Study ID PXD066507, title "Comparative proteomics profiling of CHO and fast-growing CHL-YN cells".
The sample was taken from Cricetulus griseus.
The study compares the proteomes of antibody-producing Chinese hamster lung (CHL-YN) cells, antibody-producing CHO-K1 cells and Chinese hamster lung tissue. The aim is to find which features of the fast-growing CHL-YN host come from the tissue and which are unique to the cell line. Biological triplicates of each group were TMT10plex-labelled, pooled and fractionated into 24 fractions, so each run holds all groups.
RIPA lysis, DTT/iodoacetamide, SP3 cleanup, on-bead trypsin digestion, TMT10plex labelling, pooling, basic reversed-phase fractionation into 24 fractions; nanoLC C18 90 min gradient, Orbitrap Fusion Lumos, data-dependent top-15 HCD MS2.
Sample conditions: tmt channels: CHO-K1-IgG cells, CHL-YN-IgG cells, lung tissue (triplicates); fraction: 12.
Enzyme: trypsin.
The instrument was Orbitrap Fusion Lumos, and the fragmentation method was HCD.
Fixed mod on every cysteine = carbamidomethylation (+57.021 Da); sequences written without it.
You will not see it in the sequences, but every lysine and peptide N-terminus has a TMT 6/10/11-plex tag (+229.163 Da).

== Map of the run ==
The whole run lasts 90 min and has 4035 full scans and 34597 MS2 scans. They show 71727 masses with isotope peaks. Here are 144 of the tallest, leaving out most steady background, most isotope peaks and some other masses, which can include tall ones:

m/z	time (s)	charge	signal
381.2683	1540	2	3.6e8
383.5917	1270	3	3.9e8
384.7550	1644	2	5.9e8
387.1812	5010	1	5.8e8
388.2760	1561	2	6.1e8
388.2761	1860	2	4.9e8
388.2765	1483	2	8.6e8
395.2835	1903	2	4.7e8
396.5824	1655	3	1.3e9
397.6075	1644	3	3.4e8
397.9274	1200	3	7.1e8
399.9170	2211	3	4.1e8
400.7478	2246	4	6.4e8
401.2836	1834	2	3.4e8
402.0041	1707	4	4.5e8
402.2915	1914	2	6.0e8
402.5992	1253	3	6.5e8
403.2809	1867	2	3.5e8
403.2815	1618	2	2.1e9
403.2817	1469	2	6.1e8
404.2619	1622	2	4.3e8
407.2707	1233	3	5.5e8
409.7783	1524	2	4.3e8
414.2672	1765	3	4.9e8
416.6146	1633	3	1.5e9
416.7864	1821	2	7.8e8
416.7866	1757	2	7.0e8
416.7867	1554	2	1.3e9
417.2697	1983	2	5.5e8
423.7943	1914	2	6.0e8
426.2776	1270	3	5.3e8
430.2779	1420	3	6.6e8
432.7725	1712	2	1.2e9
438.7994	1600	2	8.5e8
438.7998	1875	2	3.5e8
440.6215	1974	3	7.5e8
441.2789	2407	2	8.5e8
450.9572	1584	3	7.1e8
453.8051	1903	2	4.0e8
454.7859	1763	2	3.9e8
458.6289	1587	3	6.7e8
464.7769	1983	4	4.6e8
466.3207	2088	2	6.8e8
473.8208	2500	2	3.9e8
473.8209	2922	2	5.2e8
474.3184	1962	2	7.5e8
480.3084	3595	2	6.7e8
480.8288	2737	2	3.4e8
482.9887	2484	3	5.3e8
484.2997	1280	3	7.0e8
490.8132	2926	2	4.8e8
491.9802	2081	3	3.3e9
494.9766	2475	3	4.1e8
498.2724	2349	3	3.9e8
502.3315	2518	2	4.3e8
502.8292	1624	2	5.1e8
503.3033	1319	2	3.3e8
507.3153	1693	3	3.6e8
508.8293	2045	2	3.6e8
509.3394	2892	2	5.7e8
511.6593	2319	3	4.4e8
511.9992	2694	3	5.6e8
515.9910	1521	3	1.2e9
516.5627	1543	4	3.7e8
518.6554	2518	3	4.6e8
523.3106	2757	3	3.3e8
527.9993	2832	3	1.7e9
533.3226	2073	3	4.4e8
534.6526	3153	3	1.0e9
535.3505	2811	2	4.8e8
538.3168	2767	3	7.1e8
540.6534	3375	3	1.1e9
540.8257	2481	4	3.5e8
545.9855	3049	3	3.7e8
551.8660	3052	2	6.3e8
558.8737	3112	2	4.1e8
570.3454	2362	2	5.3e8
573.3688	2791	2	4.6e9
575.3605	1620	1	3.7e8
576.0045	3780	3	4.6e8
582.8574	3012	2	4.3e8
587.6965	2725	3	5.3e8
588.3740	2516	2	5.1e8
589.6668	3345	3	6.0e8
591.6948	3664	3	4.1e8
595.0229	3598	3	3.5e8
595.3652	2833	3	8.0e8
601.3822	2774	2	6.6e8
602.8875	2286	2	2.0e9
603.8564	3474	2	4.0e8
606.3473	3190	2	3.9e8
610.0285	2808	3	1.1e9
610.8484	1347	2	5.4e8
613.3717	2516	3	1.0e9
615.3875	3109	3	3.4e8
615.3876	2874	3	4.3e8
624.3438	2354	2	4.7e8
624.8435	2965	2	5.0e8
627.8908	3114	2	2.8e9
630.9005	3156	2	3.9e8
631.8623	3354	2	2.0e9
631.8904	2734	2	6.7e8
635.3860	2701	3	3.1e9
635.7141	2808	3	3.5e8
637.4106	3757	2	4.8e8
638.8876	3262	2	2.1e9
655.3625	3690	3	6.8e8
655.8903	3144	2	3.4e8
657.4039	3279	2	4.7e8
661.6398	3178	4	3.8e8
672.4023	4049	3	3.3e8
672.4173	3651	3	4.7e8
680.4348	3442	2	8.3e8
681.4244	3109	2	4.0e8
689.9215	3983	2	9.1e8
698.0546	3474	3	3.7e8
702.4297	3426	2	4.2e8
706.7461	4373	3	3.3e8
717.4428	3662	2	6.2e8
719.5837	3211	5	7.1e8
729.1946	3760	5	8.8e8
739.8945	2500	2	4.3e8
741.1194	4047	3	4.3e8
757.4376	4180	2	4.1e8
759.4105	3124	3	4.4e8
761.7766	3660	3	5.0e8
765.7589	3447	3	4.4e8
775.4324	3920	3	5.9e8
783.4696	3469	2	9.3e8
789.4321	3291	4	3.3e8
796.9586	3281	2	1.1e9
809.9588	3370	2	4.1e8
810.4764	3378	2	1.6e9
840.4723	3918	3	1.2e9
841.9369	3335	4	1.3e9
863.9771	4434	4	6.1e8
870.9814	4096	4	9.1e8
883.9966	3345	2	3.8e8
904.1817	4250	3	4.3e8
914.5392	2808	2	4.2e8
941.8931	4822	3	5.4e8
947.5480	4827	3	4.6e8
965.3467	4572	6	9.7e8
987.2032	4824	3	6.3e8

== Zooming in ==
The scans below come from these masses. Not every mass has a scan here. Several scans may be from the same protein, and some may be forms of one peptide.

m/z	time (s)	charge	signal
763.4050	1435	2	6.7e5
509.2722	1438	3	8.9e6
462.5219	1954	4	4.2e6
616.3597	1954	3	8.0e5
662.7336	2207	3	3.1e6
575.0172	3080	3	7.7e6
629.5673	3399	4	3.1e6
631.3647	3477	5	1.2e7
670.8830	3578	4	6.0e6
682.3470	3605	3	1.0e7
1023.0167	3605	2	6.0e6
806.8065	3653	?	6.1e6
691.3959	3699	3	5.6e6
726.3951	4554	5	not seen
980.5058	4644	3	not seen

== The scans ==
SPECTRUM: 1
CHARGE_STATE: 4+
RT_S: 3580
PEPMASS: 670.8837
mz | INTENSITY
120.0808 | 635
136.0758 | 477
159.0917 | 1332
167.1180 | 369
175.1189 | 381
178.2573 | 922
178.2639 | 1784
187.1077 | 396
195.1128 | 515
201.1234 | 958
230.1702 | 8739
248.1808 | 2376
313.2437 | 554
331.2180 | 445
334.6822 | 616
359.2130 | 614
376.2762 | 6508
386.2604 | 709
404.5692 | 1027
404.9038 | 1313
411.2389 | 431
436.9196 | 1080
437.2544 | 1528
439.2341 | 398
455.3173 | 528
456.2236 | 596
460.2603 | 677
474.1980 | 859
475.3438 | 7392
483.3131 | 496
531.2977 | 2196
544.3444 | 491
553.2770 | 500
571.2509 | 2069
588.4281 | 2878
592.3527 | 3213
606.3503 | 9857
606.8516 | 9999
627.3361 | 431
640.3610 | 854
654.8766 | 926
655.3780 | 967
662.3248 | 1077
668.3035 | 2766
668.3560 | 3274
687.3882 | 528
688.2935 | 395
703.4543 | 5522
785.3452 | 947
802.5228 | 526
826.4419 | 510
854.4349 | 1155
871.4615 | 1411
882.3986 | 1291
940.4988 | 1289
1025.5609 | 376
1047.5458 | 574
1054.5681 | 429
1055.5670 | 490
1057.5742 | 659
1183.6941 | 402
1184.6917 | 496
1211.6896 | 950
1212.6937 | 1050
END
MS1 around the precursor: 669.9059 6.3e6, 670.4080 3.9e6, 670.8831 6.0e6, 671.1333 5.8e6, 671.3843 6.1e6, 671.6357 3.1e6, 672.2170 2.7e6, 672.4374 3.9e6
What each peak is: y1 (376.2762), y2 (475.3438), y3 (588.4281), y4 (703.4543), y5 (802.5228), b1 (359.2130), b2 (460.2603), b3 (531.2977), b4 (668.3560), b4++ (334.6822), b5 (854.4349), b6 (1211.6896), b6++ (606.3503), b6+++ (404.5692), b7++ (654.8766), b7+++ (436.9196), a1 (331.2180), a4 (640.3610), a5 (826.4419), a6 (1183.6941), int. PP-CO (167.1180), int. PP (195.1128), int. PPPF (439.2341), int. KP (455.3173), int. PPFN (456.2236), int. PFND (474.1980), int. WK (544.3444), int. PPPFN (553.2770), int. PPFND (571.2509), int. PPPFND (668.3035), int. PFNDVD (688.2935), imm F (120.0808), imm W (159.0917), tag ion (230.1702), b6+++ iso1 (404.9038), b7+++ iso1 (437.2544), b6++ iso1 (606.8516), b7++ iso1 (655.3780), a6 iso1 (1184.6917), b6 iso1 (1212.6937)
Match: ETAHWKPPPFNDVDIVK
ID confidence: confident, 99%
Other candidates: none found
Protein: NADH dehydrogenase [ubiquinone] iron-sulfur protein 2, mitochondrial (Ndufs2, G3HTY6)

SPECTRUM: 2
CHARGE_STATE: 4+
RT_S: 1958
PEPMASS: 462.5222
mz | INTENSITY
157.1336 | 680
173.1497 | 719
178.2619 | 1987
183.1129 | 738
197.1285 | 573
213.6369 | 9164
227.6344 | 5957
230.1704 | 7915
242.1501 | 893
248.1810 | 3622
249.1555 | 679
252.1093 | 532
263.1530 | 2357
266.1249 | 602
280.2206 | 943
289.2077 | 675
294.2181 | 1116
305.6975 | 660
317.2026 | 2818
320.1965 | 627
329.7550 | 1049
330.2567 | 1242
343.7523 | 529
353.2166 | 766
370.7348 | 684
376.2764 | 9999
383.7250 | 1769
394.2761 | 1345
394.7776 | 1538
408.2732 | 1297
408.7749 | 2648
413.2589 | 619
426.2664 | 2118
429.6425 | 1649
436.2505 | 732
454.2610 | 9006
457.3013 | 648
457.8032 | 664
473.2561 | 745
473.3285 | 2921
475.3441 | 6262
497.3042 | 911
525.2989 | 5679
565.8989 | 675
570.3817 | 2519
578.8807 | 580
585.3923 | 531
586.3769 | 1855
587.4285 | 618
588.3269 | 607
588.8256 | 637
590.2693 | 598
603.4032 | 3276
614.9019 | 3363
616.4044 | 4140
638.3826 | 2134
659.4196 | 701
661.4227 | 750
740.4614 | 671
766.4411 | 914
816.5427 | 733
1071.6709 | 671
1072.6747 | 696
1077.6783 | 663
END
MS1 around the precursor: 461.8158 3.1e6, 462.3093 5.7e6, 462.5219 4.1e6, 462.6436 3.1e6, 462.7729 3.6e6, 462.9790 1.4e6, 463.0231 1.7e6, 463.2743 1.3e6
What each peak is: y1 (376.2764), y2 (475.3441), y3 (603.4032), y4 (740.4614), y4++ (370.7348), b1 (317.2026), b2 (454.2610), b2++ (227.6344), b3 (525.2989), b3++ (263.1530), b4 (638.3826), b5 (766.4411), b5++ (383.7250), y3-H2O (585.3923), y3-NH3 (586.3769), b2-H2O (436.2505), a1 (289.2077), a2 (426.2664), a3 (497.3042), int. LQ (242.1501), int. NH (252.1093), int. HQ (266.1249), tag ion (230.1704)
Match: SHALQLNNHQVK
ID confidence: confident, 99%
Other candidates: none found
Protein: Complement C4-A isoform X2 (C4a, A0A8C2MLA8)

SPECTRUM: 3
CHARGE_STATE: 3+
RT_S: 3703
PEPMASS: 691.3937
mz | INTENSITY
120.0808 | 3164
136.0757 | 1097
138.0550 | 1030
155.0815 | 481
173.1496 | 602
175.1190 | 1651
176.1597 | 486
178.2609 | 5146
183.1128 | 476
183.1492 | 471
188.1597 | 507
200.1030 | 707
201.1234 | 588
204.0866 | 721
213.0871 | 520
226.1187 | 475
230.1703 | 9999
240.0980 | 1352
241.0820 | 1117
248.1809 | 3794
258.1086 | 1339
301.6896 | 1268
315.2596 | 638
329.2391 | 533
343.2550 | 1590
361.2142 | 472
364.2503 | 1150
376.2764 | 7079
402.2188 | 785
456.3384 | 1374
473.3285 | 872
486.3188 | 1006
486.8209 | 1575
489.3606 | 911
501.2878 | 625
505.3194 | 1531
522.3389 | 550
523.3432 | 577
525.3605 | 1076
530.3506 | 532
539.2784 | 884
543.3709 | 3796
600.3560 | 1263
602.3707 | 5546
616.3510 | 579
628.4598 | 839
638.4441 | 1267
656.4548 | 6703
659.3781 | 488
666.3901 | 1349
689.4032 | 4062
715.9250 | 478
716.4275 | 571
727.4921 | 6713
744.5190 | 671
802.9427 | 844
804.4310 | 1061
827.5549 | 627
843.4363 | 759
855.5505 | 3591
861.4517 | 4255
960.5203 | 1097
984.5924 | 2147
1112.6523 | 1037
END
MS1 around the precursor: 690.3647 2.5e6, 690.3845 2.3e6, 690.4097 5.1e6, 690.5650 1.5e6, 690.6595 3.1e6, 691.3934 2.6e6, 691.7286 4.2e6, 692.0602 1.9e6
What each peak is: y1 (376.2764), y2 (505.3194), y3 (602.3707), y3++ (301.6896), y4 (689.4032), y5 (804.4310), y6 (861.4517), y7 (960.5203), b1 (343.2550), b2 (456.3384), b3 (543.3709), b4 (656.4548), b5 (727.4921), b6 (855.5505), b7 (984.5924), b8 (1112.6523), y6-H2O (843.4363), b3-H2O (525.3605), b4-H2O (638.4441), a1 (315.2596), a4 (628.4598), a6 (827.5549), int. LS-H2O (183.1128), int. AQ (200.1030), int. LS (201.1234), int. QE-H2O (240.0980), int. QE (258.1086), tag ion (230.1703)
Match: ILSLAQEQVGDSPEK
ID confidence: confident, 99%
Other candidates: none found
Protein: Complement C4-A isoform X2 (C4a, A0A8C2MLA8)

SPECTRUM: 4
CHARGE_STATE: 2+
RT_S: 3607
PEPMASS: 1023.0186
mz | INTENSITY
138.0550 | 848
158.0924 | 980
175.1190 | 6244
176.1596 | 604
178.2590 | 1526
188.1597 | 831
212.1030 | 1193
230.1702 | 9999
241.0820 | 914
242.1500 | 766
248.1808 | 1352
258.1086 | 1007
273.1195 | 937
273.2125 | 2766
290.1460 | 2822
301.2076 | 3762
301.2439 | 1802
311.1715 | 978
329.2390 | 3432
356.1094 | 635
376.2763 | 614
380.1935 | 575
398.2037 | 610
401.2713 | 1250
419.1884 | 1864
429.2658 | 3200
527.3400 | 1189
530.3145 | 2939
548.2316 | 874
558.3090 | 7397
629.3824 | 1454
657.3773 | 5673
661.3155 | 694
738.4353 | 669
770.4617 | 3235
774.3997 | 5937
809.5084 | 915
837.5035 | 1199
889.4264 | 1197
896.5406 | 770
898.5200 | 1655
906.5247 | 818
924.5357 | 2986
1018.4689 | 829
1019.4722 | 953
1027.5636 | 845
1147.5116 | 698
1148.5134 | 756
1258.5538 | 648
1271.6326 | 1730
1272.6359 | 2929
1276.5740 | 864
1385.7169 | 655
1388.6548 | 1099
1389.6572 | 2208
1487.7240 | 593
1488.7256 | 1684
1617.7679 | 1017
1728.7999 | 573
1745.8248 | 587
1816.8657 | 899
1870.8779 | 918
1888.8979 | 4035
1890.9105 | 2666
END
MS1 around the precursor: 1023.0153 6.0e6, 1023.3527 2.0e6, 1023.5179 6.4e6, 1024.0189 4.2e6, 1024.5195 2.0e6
What each peak is: y1 (175.1190), y2 (290.1460), y3 (419.1884), y4 (548.2316), y5 (661.3155), y6 (774.3997), y7 (889.4264), y8 (1018.4689), y9 (1147.5116), y11 (1388.6548), y12 (1487.7240), b1 (301.2076), b2 (429.2658), b3 (558.3090), b4 (657.3773), b5 (770.4617), b6 (898.5200), b7 (1027.5636), b9 (1271.6326), y1-NH3 (158.0924), y2-NH3 (273.1195), y10-NH3 (1258.5538), a1 (273.2125), a2 (401.2713), a3 (530.3145), a4 (629.3824), int. LQ (242.1500), int. QE (258.1086), tag ion (230.1702), y8 iso1 (1019.4722), y9 iso1 (1148.5134)
Match: AQEVLQEEDLIEEDR
ID confidence: confident, 99%
Other candidates: none found
Protein: Complement C4-A isoform X2 (C4a, A0A8C2MLA8)

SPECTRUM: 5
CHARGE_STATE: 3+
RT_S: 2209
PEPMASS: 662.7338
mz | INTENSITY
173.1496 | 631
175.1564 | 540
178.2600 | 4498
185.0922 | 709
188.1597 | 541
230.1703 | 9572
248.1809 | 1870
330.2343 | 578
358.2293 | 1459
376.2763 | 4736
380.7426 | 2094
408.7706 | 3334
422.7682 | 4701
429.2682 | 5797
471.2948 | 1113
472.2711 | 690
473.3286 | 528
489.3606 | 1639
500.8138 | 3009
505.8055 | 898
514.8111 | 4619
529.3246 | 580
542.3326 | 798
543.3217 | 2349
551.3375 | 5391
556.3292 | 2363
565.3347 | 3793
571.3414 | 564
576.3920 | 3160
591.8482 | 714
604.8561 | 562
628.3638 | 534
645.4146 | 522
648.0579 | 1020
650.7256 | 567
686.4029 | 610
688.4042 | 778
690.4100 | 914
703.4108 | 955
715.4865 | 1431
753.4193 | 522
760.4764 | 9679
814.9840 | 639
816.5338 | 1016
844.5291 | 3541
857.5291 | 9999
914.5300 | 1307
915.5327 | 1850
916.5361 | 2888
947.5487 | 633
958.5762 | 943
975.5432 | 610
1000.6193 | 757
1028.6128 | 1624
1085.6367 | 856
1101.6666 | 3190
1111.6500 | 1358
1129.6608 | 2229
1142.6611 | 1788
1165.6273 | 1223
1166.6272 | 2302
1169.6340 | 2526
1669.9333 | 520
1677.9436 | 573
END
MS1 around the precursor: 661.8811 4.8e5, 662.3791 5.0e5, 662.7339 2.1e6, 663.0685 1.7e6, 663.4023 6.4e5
What each peak is: y1 (376.2763), y2 (489.3606), y3 (576.3920), y5 (760.4764), y5++ (380.7426), y6 (857.5291), y6++ (429.2682), y7 (958.5762), y9 (1142.6611), y11++ (814.9840), b1 (358.2293), b2 (715.4865), b3 (844.5291), b3++ (422.7682), b4++ (471.2948), b5 (1028.6128), b5++ (514.8111), b6 (1129.6608), b6++ (565.3347), y4-H2O (645.4146), b5-H2O++ (505.8055), b6-H2O (1111.6500), b6-H2O++ (556.3292), b7-H2O++ (604.8561), a1 (330.2343), a3 (816.5338), a5 (1000.6193), a6 (1101.6666), int. PS (185.0922), tag ion (230.1703)
Match: QKEPSTPPSSLK
ID confidence: confident, 99%
Other candidates: none found
Protein: pre-rRNA processing protein FTSJ3 (Ftsj3, G3HCU9)

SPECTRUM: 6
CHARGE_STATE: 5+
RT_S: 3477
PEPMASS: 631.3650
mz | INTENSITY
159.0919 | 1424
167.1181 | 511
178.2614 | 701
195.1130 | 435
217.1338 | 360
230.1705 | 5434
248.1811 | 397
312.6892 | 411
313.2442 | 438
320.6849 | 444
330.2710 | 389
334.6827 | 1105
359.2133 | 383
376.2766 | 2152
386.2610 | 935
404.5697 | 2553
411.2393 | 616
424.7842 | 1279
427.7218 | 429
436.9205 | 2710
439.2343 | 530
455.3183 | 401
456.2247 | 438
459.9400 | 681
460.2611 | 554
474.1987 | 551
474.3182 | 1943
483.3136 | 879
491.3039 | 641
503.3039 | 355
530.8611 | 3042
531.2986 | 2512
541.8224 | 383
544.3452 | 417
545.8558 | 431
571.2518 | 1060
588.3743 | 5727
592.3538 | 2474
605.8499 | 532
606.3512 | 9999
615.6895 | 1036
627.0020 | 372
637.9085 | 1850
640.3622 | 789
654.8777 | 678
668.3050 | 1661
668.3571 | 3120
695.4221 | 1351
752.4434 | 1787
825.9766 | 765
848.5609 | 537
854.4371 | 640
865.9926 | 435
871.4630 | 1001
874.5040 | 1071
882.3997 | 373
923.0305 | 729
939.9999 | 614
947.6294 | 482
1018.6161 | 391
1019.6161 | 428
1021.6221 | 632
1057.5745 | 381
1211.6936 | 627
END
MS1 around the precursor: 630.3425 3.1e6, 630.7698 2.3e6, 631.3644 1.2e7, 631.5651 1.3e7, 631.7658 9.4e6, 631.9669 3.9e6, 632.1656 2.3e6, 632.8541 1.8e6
Against scan 1, this peptide measures about 472.28 Da heavier. Recurring here: scan 1's b4++, b5, b6, b6++, b6+++, b7++, b7+++ and y1. Shifted by that mass: that scan's y2 to 947.6294 (y4 here).
What each peak is: y1 (376.2766), y2 (491.3039), y3 (848.5609), y3++ (424.7842), y4 (947.6294), y4++ (474.3182), y5++ (530.8611), y6++ (588.3743), y7++ (637.9085), y8++ (695.4221), y9++ (752.4434), y10++ (825.9766), y11++ (874.5040), y12++ (923.0305), y12+++ (615.6895), b1 (359.2133), b2 (460.2611), b3 (531.2986), b4 (668.3571), b4++ (334.6827), b5 (854.4371), b5++ (427.7218), b6 (1211.6936), b6++ (606.3512), b6+++ (404.5697), b7++ (654.8777), b7+++ (436.9205), b12++ (939.9999), b12+++ (627.0020), y11-NH3++ (865.9926), a3 (503.3039), a4 (640.3622), int. PP-CO (167.1181), int. PP (195.1130), int. PPPF (439.2343), int. KP (455.3183), int. PPFN (456.2247), int. PFND (474.1987), int. WK (544.3452), int. PPFND (571.2518), int. PPPFND (668.3050), imm W (159.0919), tag ion (230.1705)
Match: ETAHWKPPPFNDVDIVKDK
ID confidence: confident, 99%
Other candidates: none found
Protein: NADH dehydrogenase [ubiquinone] iron-sulfur protein 2, mitochondrial (Ndufs2, G3HTY6)

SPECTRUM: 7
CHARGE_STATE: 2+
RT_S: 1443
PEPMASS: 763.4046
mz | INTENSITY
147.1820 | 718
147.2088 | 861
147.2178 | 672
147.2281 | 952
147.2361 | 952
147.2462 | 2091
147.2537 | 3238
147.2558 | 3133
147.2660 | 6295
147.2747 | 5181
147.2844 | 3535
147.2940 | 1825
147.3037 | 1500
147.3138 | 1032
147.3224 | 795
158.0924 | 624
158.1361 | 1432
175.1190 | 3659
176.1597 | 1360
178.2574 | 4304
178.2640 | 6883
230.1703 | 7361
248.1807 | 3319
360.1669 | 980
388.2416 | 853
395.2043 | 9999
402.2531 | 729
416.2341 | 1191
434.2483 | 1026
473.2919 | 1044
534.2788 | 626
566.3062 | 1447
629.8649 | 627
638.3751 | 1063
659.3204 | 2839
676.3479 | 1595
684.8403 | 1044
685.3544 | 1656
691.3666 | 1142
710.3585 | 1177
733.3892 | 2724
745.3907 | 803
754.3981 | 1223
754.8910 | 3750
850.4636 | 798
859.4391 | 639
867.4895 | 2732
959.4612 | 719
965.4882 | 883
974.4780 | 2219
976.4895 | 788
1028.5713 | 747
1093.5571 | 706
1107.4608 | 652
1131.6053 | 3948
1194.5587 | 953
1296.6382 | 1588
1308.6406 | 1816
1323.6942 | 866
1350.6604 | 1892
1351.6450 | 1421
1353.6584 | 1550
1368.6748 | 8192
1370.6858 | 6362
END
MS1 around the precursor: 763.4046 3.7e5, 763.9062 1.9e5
What each peak is: y1 (175.1190), y3 (395.2043), y5 (867.4895), y5++ (434.2483), b2 (416.2341), b4 (659.3204), b6 (1131.6053), b6++ (566.3062), b8++ (676.3479), y1-NH3 (158.0924), y5-NH3 (850.4636), y6-NH3 (965.4882), y7-NH3 (1093.5571), a2 (388.2416), p-H2O++ (754.3981), p-NH3++ (754.8910), tag ion (230.1703)
Match: GEQDKDGYR
ID confidence: fairly confident, 90%
Other candidates: none found
Protein: Complement C4-A isoform X2 (C4a, A0A8C2MLA8)

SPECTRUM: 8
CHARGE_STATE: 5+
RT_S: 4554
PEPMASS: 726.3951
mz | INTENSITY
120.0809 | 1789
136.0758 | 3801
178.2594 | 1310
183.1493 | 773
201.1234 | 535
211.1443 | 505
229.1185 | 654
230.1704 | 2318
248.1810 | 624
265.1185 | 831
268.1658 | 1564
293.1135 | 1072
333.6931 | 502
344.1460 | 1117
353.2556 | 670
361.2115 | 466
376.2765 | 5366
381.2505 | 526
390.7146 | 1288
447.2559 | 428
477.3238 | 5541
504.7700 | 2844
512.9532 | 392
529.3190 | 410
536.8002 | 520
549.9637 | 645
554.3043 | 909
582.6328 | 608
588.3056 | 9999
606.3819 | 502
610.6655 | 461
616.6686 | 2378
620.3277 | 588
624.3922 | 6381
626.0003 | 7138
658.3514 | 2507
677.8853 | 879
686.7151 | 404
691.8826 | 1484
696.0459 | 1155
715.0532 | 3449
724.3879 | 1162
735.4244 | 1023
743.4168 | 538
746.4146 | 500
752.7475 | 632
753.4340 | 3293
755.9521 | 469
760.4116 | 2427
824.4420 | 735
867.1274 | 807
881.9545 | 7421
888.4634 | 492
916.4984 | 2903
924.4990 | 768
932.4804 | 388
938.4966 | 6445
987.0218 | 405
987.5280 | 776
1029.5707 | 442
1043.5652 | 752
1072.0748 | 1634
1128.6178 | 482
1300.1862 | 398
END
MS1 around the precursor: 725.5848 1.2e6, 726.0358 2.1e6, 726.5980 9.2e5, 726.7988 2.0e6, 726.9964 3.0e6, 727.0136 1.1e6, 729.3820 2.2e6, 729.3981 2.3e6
What each peak is: y1 (376.2765), y2 (477.3238), y3 (624.3922), y4 (753.4340), b1 (361.2115), b6 (916.4984), b7++ (536.8002), b11++ (691.8826), b12++ (760.4116), b13++ (824.4420), b13+++ (549.9637), b14++ (881.9545), b14+++ (588.3056), b15++ (938.4966), b15+++ (626.0003), b16++ (987.0218), b16+++ (658.3514), b17++ (1043.5652), b17+++ (696.0459), b18++ (1072.0748), b18+++ (715.0532), b19++ (1128.6178), b19+++ (752.7475), b22++ (1300.1862), b22+++ (867.1274), y3-H2O (606.3819), y4-H2O (735.4244), int. LP-CO (183.1493), int. DL-CO (201.1234), int. LP (211.1443), int. DL (229.1185), int. YE-CO (265.1185), int. PLG (268.1658), int. YE (293.1135), int. LDD (344.1460), int. LPLG (381.2505), imm F (120.0809), imm Y (136.0758), tag ion (230.1704), b16++ iso1 (987.5280)
Match: MHAAYIRPGGVHQDLPLGLLDDIYEFTK
ID confidence: confident, 99%
Other candidates: none found
Protein: NADH dehydrogenase [ubiquinone] iron-sulfur protein 2, mitochondrial (Ndufs2, G3HTY6)

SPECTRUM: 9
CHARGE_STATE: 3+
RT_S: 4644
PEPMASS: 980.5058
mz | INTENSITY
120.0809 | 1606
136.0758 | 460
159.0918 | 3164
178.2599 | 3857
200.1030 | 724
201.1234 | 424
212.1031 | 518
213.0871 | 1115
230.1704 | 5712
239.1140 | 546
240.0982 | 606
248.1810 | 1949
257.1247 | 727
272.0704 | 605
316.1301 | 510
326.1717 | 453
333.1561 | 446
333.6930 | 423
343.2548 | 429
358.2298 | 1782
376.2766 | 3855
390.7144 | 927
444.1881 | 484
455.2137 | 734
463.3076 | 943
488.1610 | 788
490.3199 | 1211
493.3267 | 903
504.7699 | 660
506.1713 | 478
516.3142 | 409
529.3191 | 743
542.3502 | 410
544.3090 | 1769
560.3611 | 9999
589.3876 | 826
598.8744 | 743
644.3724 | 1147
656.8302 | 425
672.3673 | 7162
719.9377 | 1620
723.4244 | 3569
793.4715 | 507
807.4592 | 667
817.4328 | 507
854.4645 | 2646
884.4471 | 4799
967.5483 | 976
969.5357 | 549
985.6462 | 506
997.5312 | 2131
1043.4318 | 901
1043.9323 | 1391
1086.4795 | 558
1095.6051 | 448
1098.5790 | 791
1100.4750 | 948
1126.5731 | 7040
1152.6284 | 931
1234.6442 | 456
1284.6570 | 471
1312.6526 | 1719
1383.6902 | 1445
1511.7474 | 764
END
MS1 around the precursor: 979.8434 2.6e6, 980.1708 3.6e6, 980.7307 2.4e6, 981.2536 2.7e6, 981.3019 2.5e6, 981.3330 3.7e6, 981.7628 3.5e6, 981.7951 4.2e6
What each peak is: y1 (376.2766), y2 (463.3076), y3 (560.3611), y4 (723.4244), y5 (854.4645), y6 (967.5483), y8 (1095.6051), y9 (1152.6284), b1 (358.2298), b2 (544.3090), b3 (672.3673), b5 (884.4471), b6 (997.5312), b7 (1126.5731), b8 (1312.6526), b9 (1383.6902), b10 (1511.7474), y3-H2O (542.3502), a2 (516.3142), a3 (644.3724), a6 (969.5357), a7 (1098.5790), a8 (1284.6570), int. AQ (200.1030), int. PD (213.0871), int. QQ (257.1247), int. EW (316.1301), int. PDI (326.1717), int. QFG (333.1561), int. PDIE (455.2137), imm F (120.0809), imm Y (136.0758), imm W (159.0918), tag ion (230.1704)
Match: QWQPDIEWAQQFGGAIMYPSK at M+1
ID confidence: confident, 99%
Other candidates: none found
Protein: NADH dehydrogenase [ubiquinone] iron-sulfur protein 2, mitochondrial (Ndufs2, G3HTY6)

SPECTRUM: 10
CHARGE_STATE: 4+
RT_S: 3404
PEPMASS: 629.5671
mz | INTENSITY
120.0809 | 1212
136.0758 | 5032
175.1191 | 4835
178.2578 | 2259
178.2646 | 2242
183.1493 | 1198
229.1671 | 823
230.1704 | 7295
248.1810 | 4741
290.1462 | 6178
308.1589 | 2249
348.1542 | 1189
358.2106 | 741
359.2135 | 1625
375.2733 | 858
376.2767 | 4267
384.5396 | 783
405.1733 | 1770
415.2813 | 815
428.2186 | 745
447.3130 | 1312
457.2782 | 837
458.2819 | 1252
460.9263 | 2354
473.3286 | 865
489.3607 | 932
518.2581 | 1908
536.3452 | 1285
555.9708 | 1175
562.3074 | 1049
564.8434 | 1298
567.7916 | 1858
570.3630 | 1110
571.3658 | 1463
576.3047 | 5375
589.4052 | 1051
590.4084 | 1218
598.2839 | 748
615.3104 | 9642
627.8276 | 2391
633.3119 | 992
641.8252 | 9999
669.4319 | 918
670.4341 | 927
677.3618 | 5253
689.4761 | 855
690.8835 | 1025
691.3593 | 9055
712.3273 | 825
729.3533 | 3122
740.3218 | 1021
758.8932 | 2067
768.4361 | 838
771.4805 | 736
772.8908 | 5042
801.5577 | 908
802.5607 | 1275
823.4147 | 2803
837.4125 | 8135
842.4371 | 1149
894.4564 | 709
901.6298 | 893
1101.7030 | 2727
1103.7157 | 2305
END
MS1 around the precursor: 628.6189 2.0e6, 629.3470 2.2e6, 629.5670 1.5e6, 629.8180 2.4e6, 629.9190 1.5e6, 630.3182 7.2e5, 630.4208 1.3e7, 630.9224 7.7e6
What each peak is: y1 (175.1191), y2 (290.1462), y3 (405.1733), y4 (518.2581), y5 (615.3104), y5++ (308.1589), y6 (729.3533), y7 (842.4371), b1 (359.2135), b8++ (576.3047), b8+++ (384.5396), b9++ (641.8252), b9+++ (428.2186), b10++ (691.3593), b11++ (772.8908), b12++ (837.4125), y5-NH3 (598.2839), y6-NH3 (712.3273), b8-NH3++ (567.7916), b9-NH3++ (633.3119), imm Y (136.0758), tag ion (230.1704)
Match: EGAIHREEMVYELNPLDDR
ID confidence: confident, 99%
Other candidates: none found
Protein: Complement C4-A isoform X2 (C4a, A0A8C2MLA8)
Another precursor seems to contribute: EVLVTIK (2+, m/z 630.42): y1 (376.2767), b2 (458.2819), y2 (489.3607), b3 (571.3658), y3 (590.4084), b4 (670.4341), y4 (689.4761), b5 (771.4805), y5 (802.5607), y6 (901.6298)

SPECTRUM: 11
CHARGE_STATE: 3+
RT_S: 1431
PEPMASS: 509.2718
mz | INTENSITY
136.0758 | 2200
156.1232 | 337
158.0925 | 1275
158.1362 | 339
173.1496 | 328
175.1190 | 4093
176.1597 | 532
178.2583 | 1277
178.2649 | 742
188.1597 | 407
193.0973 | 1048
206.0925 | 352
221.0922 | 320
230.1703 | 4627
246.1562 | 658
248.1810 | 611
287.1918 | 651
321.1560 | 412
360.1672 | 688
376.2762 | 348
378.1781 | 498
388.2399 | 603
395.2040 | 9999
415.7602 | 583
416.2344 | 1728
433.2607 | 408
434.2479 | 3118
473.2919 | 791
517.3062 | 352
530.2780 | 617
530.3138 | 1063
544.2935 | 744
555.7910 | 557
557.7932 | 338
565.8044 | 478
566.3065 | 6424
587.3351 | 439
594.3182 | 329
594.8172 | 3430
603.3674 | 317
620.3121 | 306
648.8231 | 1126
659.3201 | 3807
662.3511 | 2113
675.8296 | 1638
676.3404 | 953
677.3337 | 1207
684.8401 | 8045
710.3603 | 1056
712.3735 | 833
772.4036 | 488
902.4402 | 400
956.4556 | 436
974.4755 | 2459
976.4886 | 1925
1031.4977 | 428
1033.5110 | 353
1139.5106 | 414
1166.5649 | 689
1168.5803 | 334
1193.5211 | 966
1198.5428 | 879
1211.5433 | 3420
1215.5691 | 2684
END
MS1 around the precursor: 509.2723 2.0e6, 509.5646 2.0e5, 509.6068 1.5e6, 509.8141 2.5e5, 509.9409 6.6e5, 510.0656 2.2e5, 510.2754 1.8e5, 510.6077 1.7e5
The same neutral mass as scan 7, in a different charge state and at about the same time. Recurring here: that scan's b2, b4, b6++, y1, y3 and y5++.
What each peak is: y1 (175.1190), y3 (395.2040), y5++ (434.2479), y7++ (555.7910), y8++ (620.3121), b1 (287.1918), b2 (416.2344), b3 (544.2935), b4 (659.3201), b6++ (566.3065), b7++ (594.8172), y1-NH3 (158.0925), y2-NH3 (321.1560), y3-NH3 (378.1781), b6-NH3++ (557.7932), a2 (388.2399), int. GY-CO (193.0973), int. GY (221.0922), int. DK (473.2919), int. KDG (530.3138), imm Y (136.0758), tag ion (230.1703)
Match: GEQDKDGYR
ID confidence: confident, 99%
Other candidates: none found
Protein: Complement C4-A isoform X2 (C4a, A0A8C2MLA8)

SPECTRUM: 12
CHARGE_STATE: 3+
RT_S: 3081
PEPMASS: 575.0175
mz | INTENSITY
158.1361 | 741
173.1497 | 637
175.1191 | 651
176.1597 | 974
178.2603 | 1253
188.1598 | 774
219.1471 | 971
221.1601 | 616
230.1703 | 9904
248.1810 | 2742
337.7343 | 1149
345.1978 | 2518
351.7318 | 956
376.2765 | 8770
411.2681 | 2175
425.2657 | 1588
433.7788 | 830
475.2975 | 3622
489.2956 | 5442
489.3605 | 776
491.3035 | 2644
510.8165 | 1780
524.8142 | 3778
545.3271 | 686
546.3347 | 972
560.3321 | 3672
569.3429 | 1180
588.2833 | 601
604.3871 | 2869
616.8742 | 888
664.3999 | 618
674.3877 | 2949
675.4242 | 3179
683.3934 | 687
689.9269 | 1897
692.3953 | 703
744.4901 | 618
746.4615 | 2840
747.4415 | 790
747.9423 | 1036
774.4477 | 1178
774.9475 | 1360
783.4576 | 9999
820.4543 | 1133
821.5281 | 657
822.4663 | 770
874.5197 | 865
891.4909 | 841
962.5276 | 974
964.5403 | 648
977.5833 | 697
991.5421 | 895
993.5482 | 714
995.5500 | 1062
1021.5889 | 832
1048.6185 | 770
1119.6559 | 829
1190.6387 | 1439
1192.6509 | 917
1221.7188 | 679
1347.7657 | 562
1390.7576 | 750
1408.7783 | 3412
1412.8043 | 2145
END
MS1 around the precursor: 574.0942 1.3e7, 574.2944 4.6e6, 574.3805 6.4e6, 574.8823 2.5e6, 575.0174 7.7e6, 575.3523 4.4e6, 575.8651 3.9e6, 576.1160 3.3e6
What each peak is: y1 (376.2765), y2 (491.3035), y3 (604.3871), y4 (675.4242), y5 (746.4615), y6 (874.5197), y7 (1021.5889), y8++ (689.9269), b1 (345.1978), b2++ (351.7318), b3++ (425.2657), b4 (977.5833), b4++ (489.2956), b5 (1048.6185), b5++ (524.8142), b6 (1119.6559), b6++ (560.3321), b7++ (616.8742), b8 (1347.7657), b8++ (674.3877), a3 (821.5281), p-NH3+++ (569.3429), tag ion (230.1703)
Match: DKFQAALDK
ID confidence: confident, 99%
Other candidates: none found
Protein: Complement C4-A isoform X2 (C4a, A0A8C2MLA8)

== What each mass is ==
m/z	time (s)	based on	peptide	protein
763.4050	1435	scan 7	GEQDKDGYR	C4a
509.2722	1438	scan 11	GEQDKDGYR	C4a
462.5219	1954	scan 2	SHALQLNNHQVK	C4a
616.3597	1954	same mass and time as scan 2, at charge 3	SHALQLNNHQVK	C4a
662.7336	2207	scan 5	QKEPSTPPSSLK	Ftsj3
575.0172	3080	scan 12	DKFQAALDK	C4a
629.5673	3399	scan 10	EGAIHREEMVYELNPLDDR	C4a
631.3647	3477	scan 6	ETAHWKPPPFNDVDIVKDK	Ndufs2
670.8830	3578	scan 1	ETAHWKPPPFNDVDIVK	Ndufs2
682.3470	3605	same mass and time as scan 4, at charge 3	AQEVLQEEDLIEEDR	C4a
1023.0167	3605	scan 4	AQEVLQEEDLIEEDR	C4a
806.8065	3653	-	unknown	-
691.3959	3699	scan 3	ILSLAQEQVGDSPEK	C4a
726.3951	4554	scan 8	MHAAYIRPGGVHQDLPLGLLDDIYEFTK	Ndufs2
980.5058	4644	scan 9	QWQPDIEWAQQFGGAIMYPSK at M+1	Ndufs2

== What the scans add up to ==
- Scans 1, 6, 8 and 9: 4 peptides of NADH dehydrogenase [ubiquinone] iron-sulfur protein 2, mitochondrial (Ndufs2, G3HTY6). These scans cover residues 36-75 and 222-249 of its 463 residues.
- Scans 2, 3, 4, 7, 10, 11 and 12: 6 peptides of Complement C4-A isoform X2 (C4a, A0A8C2MLA8). These scans cover residues 315-323, 751-765, 928-946, 1077-1091, 1333-1344 and 1596-1604 of its 1735 residues.